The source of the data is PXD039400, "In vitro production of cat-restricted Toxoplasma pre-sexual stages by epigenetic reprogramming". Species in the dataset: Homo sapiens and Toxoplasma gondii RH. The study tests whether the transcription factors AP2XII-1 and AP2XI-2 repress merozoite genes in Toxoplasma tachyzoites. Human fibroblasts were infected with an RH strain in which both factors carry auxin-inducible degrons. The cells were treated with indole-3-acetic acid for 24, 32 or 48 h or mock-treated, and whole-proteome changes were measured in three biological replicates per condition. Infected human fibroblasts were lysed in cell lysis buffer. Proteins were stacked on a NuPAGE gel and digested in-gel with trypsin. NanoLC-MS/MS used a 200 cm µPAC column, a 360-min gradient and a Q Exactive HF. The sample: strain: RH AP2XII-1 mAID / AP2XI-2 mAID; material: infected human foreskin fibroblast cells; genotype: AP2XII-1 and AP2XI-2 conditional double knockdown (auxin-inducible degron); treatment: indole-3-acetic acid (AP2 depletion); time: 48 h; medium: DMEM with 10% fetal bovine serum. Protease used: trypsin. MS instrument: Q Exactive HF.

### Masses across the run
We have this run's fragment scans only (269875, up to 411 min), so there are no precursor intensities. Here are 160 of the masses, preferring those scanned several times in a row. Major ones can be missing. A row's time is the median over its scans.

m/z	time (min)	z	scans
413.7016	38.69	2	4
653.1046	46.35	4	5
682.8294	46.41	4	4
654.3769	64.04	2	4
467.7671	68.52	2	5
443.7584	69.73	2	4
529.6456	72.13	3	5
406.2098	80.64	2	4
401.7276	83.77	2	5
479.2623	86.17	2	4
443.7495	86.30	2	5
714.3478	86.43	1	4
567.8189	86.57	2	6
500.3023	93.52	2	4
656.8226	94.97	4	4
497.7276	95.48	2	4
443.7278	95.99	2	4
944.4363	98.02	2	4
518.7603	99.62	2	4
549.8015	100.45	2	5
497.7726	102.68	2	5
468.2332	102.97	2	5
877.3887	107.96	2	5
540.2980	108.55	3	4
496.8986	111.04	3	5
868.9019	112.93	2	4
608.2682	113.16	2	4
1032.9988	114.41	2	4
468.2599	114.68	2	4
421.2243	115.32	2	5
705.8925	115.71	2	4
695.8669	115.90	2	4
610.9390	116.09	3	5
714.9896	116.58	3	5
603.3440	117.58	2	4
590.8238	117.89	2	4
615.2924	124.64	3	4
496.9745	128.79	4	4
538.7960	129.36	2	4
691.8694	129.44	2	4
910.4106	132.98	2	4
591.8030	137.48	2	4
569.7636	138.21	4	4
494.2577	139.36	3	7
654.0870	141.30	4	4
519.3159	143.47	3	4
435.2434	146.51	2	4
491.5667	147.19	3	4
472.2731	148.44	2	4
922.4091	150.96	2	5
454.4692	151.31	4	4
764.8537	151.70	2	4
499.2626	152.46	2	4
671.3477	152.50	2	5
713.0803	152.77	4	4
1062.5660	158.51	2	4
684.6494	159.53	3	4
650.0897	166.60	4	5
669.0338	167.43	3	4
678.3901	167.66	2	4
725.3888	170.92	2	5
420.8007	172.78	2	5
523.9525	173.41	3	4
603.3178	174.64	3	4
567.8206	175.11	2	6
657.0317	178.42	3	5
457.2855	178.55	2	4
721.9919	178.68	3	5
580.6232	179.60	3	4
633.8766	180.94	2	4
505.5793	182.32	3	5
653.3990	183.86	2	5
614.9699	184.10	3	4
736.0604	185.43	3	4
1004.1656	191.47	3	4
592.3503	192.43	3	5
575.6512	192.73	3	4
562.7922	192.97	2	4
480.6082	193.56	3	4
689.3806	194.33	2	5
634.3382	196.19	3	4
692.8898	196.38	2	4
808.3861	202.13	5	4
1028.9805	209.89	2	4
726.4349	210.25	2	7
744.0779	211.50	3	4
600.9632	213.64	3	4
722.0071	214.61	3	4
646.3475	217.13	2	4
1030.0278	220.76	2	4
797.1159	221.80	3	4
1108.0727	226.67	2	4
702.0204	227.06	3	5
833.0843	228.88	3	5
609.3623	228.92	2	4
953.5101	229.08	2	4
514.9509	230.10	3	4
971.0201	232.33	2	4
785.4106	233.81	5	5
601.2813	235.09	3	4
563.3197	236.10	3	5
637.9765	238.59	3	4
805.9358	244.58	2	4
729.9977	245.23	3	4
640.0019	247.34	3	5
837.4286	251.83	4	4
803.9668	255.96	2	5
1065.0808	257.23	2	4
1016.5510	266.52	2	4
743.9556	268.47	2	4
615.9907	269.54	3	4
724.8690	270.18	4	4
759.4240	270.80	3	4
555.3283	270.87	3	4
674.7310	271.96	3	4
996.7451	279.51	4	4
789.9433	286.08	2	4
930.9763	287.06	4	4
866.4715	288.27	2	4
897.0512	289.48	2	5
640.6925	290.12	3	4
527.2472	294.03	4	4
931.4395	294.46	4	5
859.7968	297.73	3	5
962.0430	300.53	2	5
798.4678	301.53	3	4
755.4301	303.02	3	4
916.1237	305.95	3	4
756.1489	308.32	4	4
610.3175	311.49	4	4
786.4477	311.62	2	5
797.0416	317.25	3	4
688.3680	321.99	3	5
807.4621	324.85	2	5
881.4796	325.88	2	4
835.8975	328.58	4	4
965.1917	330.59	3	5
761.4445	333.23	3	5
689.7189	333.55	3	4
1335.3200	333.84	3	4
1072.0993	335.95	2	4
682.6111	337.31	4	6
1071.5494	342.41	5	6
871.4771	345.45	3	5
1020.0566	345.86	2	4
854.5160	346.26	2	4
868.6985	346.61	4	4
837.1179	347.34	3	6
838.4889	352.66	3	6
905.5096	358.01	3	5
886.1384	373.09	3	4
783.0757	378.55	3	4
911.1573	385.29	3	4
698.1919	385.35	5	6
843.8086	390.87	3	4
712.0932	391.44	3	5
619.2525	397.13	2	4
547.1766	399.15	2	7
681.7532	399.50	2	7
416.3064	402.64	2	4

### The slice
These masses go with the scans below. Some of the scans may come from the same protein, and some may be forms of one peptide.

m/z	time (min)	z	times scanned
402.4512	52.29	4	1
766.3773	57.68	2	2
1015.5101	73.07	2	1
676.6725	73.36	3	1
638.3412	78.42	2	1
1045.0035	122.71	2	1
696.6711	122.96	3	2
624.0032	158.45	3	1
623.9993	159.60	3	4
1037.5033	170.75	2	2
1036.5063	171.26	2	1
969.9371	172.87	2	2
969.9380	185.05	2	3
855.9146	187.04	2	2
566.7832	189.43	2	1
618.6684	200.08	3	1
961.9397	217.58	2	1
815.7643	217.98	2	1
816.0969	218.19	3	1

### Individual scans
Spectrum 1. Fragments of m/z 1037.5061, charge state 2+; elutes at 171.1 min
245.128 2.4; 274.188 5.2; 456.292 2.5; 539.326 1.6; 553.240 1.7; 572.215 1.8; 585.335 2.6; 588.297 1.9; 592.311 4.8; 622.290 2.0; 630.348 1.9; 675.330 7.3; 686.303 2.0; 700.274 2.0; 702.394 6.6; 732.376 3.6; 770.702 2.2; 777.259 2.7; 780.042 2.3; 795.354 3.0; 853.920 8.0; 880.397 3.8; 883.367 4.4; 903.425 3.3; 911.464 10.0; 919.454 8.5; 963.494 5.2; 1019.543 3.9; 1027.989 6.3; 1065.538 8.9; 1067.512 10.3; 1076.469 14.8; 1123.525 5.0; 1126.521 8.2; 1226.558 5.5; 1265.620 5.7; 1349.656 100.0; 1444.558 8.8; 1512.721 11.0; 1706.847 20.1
Suggested sequence: AYMPFLPEC(+57.02)YSKPVDVR as its M+2 isotope
Certainty: 85%
Marked peaks: 1349.656 [y11], 1706.847 [y14], 919.454 [y15 2+], 675.330 [y11 2+], 1027.989 [p-NH3 2+], 274.188 [y2], 585.335 [y5], 245.128 [int. PF]

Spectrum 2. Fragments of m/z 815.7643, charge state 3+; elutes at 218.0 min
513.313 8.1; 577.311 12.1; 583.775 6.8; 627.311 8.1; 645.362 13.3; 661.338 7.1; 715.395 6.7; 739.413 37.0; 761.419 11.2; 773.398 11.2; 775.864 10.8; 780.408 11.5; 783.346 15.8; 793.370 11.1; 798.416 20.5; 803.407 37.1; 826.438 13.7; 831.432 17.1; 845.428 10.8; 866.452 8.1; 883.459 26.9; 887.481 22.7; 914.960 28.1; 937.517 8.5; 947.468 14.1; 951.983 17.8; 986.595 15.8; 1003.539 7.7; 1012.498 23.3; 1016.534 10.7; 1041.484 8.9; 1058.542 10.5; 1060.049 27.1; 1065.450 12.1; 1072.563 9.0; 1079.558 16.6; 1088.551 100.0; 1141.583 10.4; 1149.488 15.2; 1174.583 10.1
Suggested sequence: GVLGSEELLTERDEGVLASLETK
Certainty: 60%
Marked peaks: 1088.551 [y20 2+], 1060.049 [y19 2+], 887.481 [y16 2+], 1079.558 [y20-H2O 2+], 577.311 [y5], 1016.534 [y18 2+], 1141.583 [b22-NH3 2+]

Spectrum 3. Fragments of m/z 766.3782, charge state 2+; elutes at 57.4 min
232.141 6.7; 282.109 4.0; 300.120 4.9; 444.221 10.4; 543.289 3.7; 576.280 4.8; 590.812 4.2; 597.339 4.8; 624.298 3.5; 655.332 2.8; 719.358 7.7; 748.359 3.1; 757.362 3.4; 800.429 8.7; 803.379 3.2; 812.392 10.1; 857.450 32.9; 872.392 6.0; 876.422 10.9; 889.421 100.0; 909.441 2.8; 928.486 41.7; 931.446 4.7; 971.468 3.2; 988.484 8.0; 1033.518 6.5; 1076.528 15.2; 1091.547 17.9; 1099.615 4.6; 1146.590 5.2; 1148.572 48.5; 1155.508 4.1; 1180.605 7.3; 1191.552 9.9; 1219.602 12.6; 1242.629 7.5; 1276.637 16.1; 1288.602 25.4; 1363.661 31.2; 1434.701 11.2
Suggested sequence: PASGAGYAGGSIVPDGR
Certainty: 99%
Marked peaks: 1148.572 [y12], 928.486 [y10], 857.450 [y9], 1363.661 [y15], 1091.547 [y11], 1276.637 [y14], 1219.602 [y13], 1434.701 [y16], 444.221 [y4], 800.429 [y8], 232.141 [y2], 543.289 [y5], 971.468 [b12-H2O]

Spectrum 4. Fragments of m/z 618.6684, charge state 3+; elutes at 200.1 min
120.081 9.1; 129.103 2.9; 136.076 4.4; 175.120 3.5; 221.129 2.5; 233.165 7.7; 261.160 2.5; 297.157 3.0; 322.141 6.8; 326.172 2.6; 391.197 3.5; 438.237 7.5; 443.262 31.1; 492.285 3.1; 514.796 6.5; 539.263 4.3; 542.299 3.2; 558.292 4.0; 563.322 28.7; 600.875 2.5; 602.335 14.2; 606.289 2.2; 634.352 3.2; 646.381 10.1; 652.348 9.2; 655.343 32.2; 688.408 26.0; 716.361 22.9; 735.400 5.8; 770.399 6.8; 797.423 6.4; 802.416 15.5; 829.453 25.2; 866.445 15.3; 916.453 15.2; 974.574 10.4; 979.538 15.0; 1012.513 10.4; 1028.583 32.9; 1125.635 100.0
Suggested sequence: IFSAYFPPKDPVTMLK
Certainty: 90%
Marked peaks: 1125.635 [y10], 1028.583 [y9], 563.322 [y10 2+], 688.408 [y6], 120.081 [immonium F], 233.165 [a2], 438.237 [int. PPKD], 322.141 [int. SAY], 514.796 [y9 2+], 797.423 [y14 2+], 136.076 [immonium Y], 542.299 [int. PVTML], 492.285 [y4], 129.103 [y1-H2O], 261.160 [b2]

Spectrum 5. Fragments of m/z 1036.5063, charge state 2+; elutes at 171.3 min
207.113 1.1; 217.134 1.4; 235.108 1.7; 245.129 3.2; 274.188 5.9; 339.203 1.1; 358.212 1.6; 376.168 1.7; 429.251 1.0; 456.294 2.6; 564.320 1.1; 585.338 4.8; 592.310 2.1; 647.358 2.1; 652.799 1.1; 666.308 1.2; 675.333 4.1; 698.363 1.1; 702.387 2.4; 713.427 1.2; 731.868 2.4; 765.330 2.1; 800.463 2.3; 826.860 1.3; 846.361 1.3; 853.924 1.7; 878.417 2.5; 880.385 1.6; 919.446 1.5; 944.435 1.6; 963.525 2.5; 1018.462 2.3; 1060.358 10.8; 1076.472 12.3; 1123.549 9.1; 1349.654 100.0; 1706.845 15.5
Suggested sequence: AYMPFLPEC(+57.02)YSKPVDVR
Certainty: 99%
Marked peaks: 1349.654 [y11], 1706.845 [y14], 1123.549 [y9], 274.188 [y2], 585.338 [y5], 675.333 [y11 2+], 245.129 [int. PF], 963.525 [y8], 731.868 [y12 2+], 800.463 [y7], 853.924 [y14 2+], 235.108 [b2], 376.168 [int. MPF], 358.212 [int. PFL], 919.446 [y15 2+], 217.134 [int. PF-CO], 713.427 [y6], 207.113 [a2]

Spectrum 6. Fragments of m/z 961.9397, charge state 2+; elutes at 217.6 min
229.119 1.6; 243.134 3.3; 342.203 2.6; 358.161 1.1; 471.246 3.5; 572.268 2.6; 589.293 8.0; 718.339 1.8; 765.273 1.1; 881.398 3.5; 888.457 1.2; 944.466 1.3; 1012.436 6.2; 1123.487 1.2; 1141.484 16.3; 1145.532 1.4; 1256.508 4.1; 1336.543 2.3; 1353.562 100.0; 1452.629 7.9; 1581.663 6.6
Suggested sequence: LEVEVPDEMYEPWMR
Certainty: 99%
Marked peaks: 1353.562 [y10], 1141.484 [y8], 589.293 [y4], 1452.629 [y11], 1581.663 [y12], 1012.436 [y7], 1256.508 [y9], 471.246 [b4], 881.398 [y6], 243.134 [b2], 342.203 [b3], 572.268 [y4-NH3], 1336.543 [y10-NH3], 718.339 [y5], 229.119 [int. EV], 358.161 [int. EVE], 765.273 [int. PDEMYE]

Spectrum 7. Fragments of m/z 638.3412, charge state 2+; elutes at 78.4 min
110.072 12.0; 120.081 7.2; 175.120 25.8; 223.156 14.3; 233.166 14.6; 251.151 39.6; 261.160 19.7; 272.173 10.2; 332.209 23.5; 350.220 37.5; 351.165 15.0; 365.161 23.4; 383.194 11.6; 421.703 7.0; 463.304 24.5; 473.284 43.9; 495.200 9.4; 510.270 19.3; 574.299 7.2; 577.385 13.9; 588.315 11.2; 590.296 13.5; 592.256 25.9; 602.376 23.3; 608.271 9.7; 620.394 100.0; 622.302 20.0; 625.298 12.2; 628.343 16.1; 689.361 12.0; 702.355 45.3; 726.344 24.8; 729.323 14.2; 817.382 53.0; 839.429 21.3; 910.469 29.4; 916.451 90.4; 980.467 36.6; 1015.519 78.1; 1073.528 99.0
Suggested sequence: IFVVDNDGLQR
Certainty: 99%
Marked peaks: 916.451 [y8], 1015.519 [y9], 817.382 [y7], 702.355 [y6], 473.284 [y4], 175.120 [y1], 261.160 [b2], 233.166 [a2], 588.315 [y5], 120.081 [immonium F]

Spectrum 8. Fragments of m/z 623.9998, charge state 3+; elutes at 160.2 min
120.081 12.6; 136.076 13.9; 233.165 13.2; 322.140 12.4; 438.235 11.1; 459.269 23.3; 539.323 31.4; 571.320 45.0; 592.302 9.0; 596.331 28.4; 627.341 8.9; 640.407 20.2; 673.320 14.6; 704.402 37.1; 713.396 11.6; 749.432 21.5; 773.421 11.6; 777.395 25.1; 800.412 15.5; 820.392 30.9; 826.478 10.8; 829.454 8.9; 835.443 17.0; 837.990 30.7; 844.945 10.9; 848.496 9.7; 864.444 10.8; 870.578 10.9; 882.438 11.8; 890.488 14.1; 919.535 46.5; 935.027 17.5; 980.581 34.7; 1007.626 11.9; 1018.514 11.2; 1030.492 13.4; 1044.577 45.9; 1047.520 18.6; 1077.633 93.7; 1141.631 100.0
Against scan 4, this peptide measures about 15.99 Da heavier. Moved by the same mass, divided by the ion's charge: that scan's y6 to 704.402, y9 to 1044.577, y10 to 1141.631, y10 2+ to 571.320.
Suggested sequence: IFSAYFPPKDPVTM(+15.99)LK
Certainty: 60%
Marked peaks: 1141.631 [y10], 1077.633 [y10-CH4SO], 1044.577 [y9], 571.320 [y10 2+], 704.402 [y6], 980.581 [y9-CH4SO], 640.407 [y6-CH4SO], 136.076 [immonium Y], 233.165 [a2], 120.081 [immonium F], 322.140 [int. SAY], 438.235 [int. PPKD]

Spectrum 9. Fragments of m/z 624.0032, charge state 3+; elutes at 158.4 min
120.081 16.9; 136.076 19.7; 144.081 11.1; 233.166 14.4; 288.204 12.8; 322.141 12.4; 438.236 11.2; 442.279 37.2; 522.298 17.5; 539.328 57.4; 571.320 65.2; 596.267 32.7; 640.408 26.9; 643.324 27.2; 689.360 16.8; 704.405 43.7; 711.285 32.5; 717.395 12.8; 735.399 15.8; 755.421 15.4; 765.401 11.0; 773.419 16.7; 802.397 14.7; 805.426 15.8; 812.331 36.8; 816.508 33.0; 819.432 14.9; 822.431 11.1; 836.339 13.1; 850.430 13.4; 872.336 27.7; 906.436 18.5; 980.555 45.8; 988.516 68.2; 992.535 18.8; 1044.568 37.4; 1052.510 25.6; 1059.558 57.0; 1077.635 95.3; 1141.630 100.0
Compared with scan 4, the neutral mass is about 16.00 Da heavier. Shifted by that mass, divided by the ion's charge: scan 4's y6 to 704.405, y9 to 1044.568, y10 to 1141.630, y10 2+ to 571.320, y14 2+ to 805.426.
Suggested sequence: IFSAYFPPKDPVTM(+15.99)LK
Certainty: 90%
Marked peaks: 1141.630 [y10], 1077.635 [y10-CH4SO], 571.320 [y10 2+], 704.405 [y6], 1044.568 [y9], 640.408 [y6-CH4SO], 136.076 [immonium Y], 120.081 [immonium F], 773.419 [y14-CH4SO 2+], 805.426 [y14 2+], 819.432 [y7], 802.397 [y7-NH3], 233.166 [a2], 322.141 [int. SAY], 438.236 [int. PPKD]

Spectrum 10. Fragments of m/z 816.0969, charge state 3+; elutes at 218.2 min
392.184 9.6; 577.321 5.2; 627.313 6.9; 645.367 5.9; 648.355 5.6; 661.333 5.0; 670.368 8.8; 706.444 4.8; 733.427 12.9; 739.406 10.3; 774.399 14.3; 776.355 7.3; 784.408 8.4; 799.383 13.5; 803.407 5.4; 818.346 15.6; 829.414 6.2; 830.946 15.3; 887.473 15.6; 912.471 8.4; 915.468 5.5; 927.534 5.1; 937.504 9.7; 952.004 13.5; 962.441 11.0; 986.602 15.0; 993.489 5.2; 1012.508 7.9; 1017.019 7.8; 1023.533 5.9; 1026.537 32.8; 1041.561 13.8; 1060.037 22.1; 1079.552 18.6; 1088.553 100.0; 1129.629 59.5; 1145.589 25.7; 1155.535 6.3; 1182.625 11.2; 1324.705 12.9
Suggested sequence: GVLGSEELLTERDEGVLASLETK as its M+1 isotope
Certainty: 90%
Marked peaks: 1088.553 [y20 2+], 1026.537 [b20-NH3 2+], 1060.037 [y19 2+], 1079.552 [y20-H2O 2+], 887.473 [y16 2+], 830.946 [y15 2+], 774.399 [y14 2+], 952.004 [y17 2+], 648.355 [y6], 577.321 [y5]

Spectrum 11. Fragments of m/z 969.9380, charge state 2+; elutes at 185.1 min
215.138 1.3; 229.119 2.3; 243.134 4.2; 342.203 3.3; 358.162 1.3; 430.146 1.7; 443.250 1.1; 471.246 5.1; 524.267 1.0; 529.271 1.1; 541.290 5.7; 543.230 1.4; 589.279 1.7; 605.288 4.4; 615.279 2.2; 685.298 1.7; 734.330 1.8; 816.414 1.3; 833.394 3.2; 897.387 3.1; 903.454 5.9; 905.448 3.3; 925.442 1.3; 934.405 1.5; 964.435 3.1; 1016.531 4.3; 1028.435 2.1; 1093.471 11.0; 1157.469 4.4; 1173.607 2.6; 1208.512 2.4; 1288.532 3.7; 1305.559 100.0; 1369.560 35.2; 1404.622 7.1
Compared with scan 6, the neutral mass is about 16.00 Da heavier. The peaks in common include that scan's b2, b3 and b4. Moved by the same mass: scan 6's y4 to 605.288, y5 to 734.330, y6 to 897.387, y7 to 1028.435, y8 to 1157.469.
Suggested sequence: LEVEVPDEMYEPWM(+15.99)R
Certainty: 99%
Marked peaks: 1305.559 [y10-CH4SO], 1369.560 [y10], 1404.622 [y11-CH4SO], 541.290 [y4-CH4SO], 471.246 [b4], 605.288 [y4], 1157.469 [y8], 243.134 [b2], 342.203 [b3], 833.394 [y6-CH4SO], 964.435 [y7-CH4SO], 897.387 [y6], 1208.512 [y9-CH4SO], 1028.435 [y7], 734.330 [y5], 215.138 [a2], 358.162 [int. EVE], 443.250 [a4]

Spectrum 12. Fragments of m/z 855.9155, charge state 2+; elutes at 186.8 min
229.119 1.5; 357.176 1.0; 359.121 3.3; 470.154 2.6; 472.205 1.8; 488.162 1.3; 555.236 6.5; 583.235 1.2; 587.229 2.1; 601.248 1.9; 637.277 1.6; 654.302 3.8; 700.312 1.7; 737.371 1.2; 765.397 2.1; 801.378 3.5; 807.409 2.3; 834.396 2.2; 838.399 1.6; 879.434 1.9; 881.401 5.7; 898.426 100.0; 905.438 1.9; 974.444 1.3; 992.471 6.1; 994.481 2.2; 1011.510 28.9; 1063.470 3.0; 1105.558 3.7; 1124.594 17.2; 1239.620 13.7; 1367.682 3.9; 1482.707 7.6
Suggested sequence: VEDQDLLPFVGYC(+57.02)R
Certainty: 99%
Marked peaks: 898.426 [y7], 1011.510 [y8], 1124.594 [y9], 1239.620 [y10], 1482.707 [y12], 555.236 [y4], 881.401 [y7-NH3], 1367.682 [y11], 654.302 [y5], 801.378 [y6], 359.121 [int. DQD], 994.481 [y8-NH3], 587.229 [b5], 472.205 [b4], 700.312 [b6], 637.277 [y5-NH3], 229.119 [b2], 488.162 [int. EDQD], 357.176 [int. QDL]
Probable co-eluting peptide: TTFFHHEYPWILSASDDQTIR (3+), giving 834.396 [y7], 905.438 [y8], 992.471 [y9], 1063.470 [b8]

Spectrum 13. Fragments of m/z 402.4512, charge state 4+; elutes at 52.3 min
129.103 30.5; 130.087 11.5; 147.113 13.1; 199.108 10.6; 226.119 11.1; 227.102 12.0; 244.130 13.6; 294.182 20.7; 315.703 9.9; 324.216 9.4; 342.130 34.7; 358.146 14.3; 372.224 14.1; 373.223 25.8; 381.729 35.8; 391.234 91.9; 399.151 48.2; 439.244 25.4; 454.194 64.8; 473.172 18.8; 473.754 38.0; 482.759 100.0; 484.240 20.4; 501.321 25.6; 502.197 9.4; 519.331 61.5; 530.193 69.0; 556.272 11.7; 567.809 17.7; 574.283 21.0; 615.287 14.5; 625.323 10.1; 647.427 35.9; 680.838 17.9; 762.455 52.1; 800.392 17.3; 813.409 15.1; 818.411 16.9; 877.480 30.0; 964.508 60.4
Suggested sequence: MPEDGLSDDKKPFK
Certainty: 99%
Marked peaks: 482.759 [y8 2+], 391.234 [y3], 530.193 [b5], 519.331 [y4], 964.508 [y8], 762.455 [y6], 399.151 [int. PEDG], 473.754 [y8-H2O 2+], 647.427 [y5], 381.729 [y6 2+], 342.130 [int. PED], 129.103 [y1-H2O], 877.480 [y7], 373.223 [y3-H2O], 501.321 [y4-H2O], 439.244 [y7 2+], 294.182 [y2], 473.172 [b4], 680.838 [y12-H2O 2+], 567.809 [y10 2+], 358.146 [b3], 372.224 [int. DKK], 244.130 [int. DK], 147.113 [y1], 227.102 [int. PE], 130.087 [y1-NH3], 199.108 [int. PE-CO], 625.323 [y11 2+], 315.703 [y5-NH3 2+], 324.216 [y5 2+], 502.197 [a5]

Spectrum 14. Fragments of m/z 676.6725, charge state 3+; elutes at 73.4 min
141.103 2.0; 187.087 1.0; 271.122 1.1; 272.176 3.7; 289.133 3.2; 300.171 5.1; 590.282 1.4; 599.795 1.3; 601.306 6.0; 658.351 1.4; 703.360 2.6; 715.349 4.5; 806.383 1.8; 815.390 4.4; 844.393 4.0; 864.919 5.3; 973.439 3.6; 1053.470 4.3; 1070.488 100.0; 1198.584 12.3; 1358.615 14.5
Suggested sequence: LWVGTIC(+57.02)KPEENPNTNR
Certainty: 99%
Marked peaks: 1070.488 [y9], 1358.615 [y11], 1198.584 [y10], 601.306 [y5], 864.919 [y15 2+], 300.171 [b2], 715.349 [y6], 815.390 [y14 2+], 1053.470 [y9-NH3], 844.393 [y7], 272.176 [a2], 973.439 [y8], 289.133 [int. C(+57.02)K], 806.383 [y14-H2O 2+], 599.795 [y10 2+]

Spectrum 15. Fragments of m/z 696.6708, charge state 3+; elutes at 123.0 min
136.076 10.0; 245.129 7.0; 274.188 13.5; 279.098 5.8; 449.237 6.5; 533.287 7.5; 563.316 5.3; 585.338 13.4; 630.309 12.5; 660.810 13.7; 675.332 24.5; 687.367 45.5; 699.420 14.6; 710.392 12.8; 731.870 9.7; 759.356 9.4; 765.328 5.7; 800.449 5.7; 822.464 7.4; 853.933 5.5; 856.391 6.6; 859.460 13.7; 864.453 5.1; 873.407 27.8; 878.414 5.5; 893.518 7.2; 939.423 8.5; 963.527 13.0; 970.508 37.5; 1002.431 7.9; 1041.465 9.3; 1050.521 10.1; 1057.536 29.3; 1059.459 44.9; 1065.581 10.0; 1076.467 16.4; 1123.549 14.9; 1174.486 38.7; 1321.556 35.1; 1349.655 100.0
Relative to scan 5, the neutral mass is about 15.99 Da heavier. The peaks in common include that scan's y2, y5, y8, y9, y11, y11 2+, y12 2+ and y14 2+.
Suggested sequence: AYM(+15.99)PFLPEC(+57.02)YSKPVDVR
Certainty: 99%
Marked peaks: 1349.655 [y11], 675.332 [y11 2+], 1123.549 [y9], 274.188 [y2], 585.338 [y5], 963.527 [y8], 136.076 [immonium Y], 731.870 [y12 2+], 765.328 [int. PEC(+57.02)YSK], 853.933 [y14 2+]

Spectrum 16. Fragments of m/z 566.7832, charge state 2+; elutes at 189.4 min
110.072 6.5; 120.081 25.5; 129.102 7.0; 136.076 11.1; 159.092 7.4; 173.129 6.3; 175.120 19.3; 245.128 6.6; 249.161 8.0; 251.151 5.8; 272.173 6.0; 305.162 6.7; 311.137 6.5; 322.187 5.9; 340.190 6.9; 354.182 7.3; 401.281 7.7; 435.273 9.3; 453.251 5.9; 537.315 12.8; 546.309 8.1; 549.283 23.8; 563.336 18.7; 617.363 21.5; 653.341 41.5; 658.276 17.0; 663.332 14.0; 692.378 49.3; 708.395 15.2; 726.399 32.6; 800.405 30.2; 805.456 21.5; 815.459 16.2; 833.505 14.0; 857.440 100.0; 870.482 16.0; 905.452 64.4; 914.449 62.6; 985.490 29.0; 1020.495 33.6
Suggested sequence: FANFSPFFR
Certainty: 99%
Marked peaks: 914.449 [y7], 653.341 [y5], 800.405 [y6], 985.490 [y8], 120.081 [immonium F], 549.283 [y4-NH3], 175.120 [y1], 305.162 [a3], 322.187 [y2]

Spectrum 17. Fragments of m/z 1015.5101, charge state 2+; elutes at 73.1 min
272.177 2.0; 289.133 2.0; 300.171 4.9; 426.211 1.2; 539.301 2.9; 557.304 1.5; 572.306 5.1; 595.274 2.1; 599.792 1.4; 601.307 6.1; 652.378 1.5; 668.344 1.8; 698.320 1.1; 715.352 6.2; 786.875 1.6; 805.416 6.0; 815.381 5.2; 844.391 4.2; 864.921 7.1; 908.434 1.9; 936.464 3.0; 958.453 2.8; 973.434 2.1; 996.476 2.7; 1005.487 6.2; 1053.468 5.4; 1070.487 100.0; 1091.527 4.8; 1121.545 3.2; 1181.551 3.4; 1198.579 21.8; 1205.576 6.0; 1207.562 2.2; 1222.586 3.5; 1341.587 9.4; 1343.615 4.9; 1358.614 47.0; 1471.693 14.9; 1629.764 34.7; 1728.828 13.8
Suggested sequence: LWVGTIC(+57.02)KPEENPNTNR as its M+2 isotope
Certainty: 99%
Marked peaks: 1070.487 [y9], 1358.614 [y11], 1629.764 [y14], 1198.579 [y10], 1471.693 [y12], 1728.828 [y15], 1341.587 [y11-NH3], 864.921 [y15 2+], 1005.487 [p-H2O 2+], 715.352 [y6], 601.307 [y5], 1053.468 [y9-NH3], 815.381 [y14 2+], 300.171 [b2], 844.391 [y7], 1181.551 [y10-NH3], 539.301 [b5-H2O], 973.434 [y8], 289.133 [int. C(+57.02)K], 272.177 [a2], 786.875 [y13 2+], 557.304 [b5], 652.378 [b6-H2O], 599.792 [y10 2+], 698.320 [y6-NH3]

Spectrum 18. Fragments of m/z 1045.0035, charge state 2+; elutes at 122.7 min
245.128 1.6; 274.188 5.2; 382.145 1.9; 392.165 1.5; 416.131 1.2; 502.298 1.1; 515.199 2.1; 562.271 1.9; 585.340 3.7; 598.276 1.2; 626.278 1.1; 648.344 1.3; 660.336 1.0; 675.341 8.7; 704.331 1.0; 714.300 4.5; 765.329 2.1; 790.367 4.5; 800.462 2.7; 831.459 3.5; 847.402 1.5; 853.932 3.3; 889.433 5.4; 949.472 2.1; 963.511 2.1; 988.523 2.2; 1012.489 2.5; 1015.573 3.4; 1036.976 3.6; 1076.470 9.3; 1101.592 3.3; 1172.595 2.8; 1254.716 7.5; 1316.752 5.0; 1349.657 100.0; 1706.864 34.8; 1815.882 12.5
Suggested sequence: AYM(+15.99)PFLPEC(+57.02)YSKPVDVR as its M+1 isotope
Certainty: 90%
Marked peaks: 1349.657 [y11], 1706.864 [y14], 675.341 [y11 2+], 274.188 [y2], 585.340 [y5], 853.932 [y14 2+], 800.462 [y7], 765.329 [int. PEC(+57.02)YSK], 963.511 [y8], 382.145 [b3], 562.271 [y9 2+], 245.128 [int. PF], 392.165 [int. M(+15.99)PF]

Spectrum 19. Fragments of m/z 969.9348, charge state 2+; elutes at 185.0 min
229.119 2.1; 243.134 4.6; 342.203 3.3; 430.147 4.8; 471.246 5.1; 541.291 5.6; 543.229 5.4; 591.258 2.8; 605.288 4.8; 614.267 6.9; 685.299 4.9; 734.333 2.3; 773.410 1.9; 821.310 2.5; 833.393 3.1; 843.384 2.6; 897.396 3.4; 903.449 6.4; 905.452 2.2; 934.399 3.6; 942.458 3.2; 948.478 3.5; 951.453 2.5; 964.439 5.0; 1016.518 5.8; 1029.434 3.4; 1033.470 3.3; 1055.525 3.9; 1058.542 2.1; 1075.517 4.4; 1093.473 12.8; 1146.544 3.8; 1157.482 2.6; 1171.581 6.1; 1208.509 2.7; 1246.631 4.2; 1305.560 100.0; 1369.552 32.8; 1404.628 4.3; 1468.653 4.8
The same precursor as scan 11 and at about the same time. Recurring here: scan 11's b2, b3, b4, y4, y5, y6, y8 and y10.
Suggested sequence: LEVEVPDEMYEPWM(+15.99)R
Certainty: 99%
Marked peaks: 1305.560 [y10-CH4SO], 1369.552 [y10], 1093.473 [y8-CH4SO], 541.291 [y4-CH4SO], 471.246 [b4], 964.439 [y7-CH4SO], 605.288 [y4], 243.134 [b2], 1404.628 [y11-CH4SO], 897.396 [y6], 342.203 [b3], 833.393 [y6-CH4SO], 1208.509 [y9-CH4SO], 1157.482 [y8], 734.333 [y5]

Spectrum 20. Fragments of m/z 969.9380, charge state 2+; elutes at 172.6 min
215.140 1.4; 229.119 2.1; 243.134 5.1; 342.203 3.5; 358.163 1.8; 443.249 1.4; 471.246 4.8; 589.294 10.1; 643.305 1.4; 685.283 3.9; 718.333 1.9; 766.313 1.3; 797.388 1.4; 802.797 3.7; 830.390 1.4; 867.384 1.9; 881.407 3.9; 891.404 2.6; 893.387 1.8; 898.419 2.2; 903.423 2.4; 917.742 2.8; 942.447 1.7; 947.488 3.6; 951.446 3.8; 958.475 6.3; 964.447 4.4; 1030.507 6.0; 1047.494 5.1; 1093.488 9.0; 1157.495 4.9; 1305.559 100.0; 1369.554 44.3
Same precursor as scan 11, but 12 min earlier. A modification may sit on another residue here, which would move the fragments between the two sites. Recurring here: that scan's b2, b3, b4, y8 and y10.
Suggested sequence: LEVEVPDEM(+15.99)YEPWMR
Certainty: 99%
Marked peaks: 1305.559 [y10-CH4SO], 1369.554 [y10], 589.294 [y4], 243.134 [b2], 1157.495 [y8], 471.246 [b4], 685.283 [y10 2+], 881.407 [y6], 342.203 [b3], 718.333 [y5], 358.163 [int. EVE], 215.140 [a2], 443.249 [a4]

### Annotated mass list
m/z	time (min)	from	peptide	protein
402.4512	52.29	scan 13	MPEDGLSDDKKPFK	CALD1
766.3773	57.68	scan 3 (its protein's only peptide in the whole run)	PASGAGYAGGSIVPDGR	VIT (rests on one peptide)
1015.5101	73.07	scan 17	LWVGTIC(+57.02)KPEENPNTNR as its M+2 isotope	Uncharacterized protein (B9PVN7)
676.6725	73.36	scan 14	LWVGTIC(+57.02)KPEENPNTNR	Uncharacterized protein (B9PVN7)
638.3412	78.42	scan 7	IFVVDNDGLQR	Uncharacterized protein (B9PVN7)
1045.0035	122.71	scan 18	AYM(+15.99)PFLPEC(+57.02)YSKPVDVR as its M+1 isotope	Uncharacterized protein (B9PVN7)
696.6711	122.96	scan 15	AYM(+15.99)PFLPEC(+57.02)YSKPVDVR	Uncharacterized protein (B9PVN7)
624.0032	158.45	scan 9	IFSAYFPPKDPVTM(+15.99)LK	Uncharacterized protein (B9PVN7)
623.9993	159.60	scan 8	IFSAYFPPKDPVTM(+15.99)LK (uncertain)	Uncharacterized protein (B9PVN7), if the peptide is right
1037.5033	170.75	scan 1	AYMPFLPEC(+57.02)YSKPVDVR as its M+2 isotope	Uncharacterized protein (B9PVN7)
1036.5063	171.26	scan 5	AYMPFLPEC(+57.02)YSKPVDVR	Uncharacterized protein (B9PVN7)
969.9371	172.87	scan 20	LEVEVPDEM(+15.99)YEPWMR	Uncharacterized protein (B9PVN7)
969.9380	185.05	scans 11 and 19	LEVEVPDEMYEPWM(+15.99)R	Uncharacterized protein (B9PVN7)
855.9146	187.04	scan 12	VEDQDLLPFVGYC(+57.02)R	Uncharacterized protein (B9PVN7)
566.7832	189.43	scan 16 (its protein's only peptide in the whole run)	FANFSPFFR	Uncharacterized protein (B9QPP0) (rests on one peptide)
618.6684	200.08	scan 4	IFSAYFPPKDPVTMLK	Uncharacterized protein (B9PVN7)
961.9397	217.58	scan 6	LEVEVPDEMYEPWMR	Uncharacterized protein (B9PVN7)
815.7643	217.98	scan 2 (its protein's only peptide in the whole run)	GVLGSEELLTERDEGVLASLETK (uncertain)	Transcription initiation factor TFIID (A0A125YXR6), if the peptide is right (rests on one peptide)
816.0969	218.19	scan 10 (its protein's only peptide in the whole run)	GVLGSEELLTERDEGVLASLETK as its M+1 isotope	Transcription initiation factor TFIID (A0A125YXR6) (rests on one peptide)

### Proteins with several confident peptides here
- Scans 1, 4, 5, 6, 7, 9, 11, 12, 14, 15, 17, 18, 19 and 20: 6 peptides of Uncharacterized protein (BN1205_008890, B9PVN7, Toxoplasma gondii). These scans cover residues 7-31, 52-67, 80-96, 125-141 and 156-170 of its 191 residues. Scan 8 may belong here too.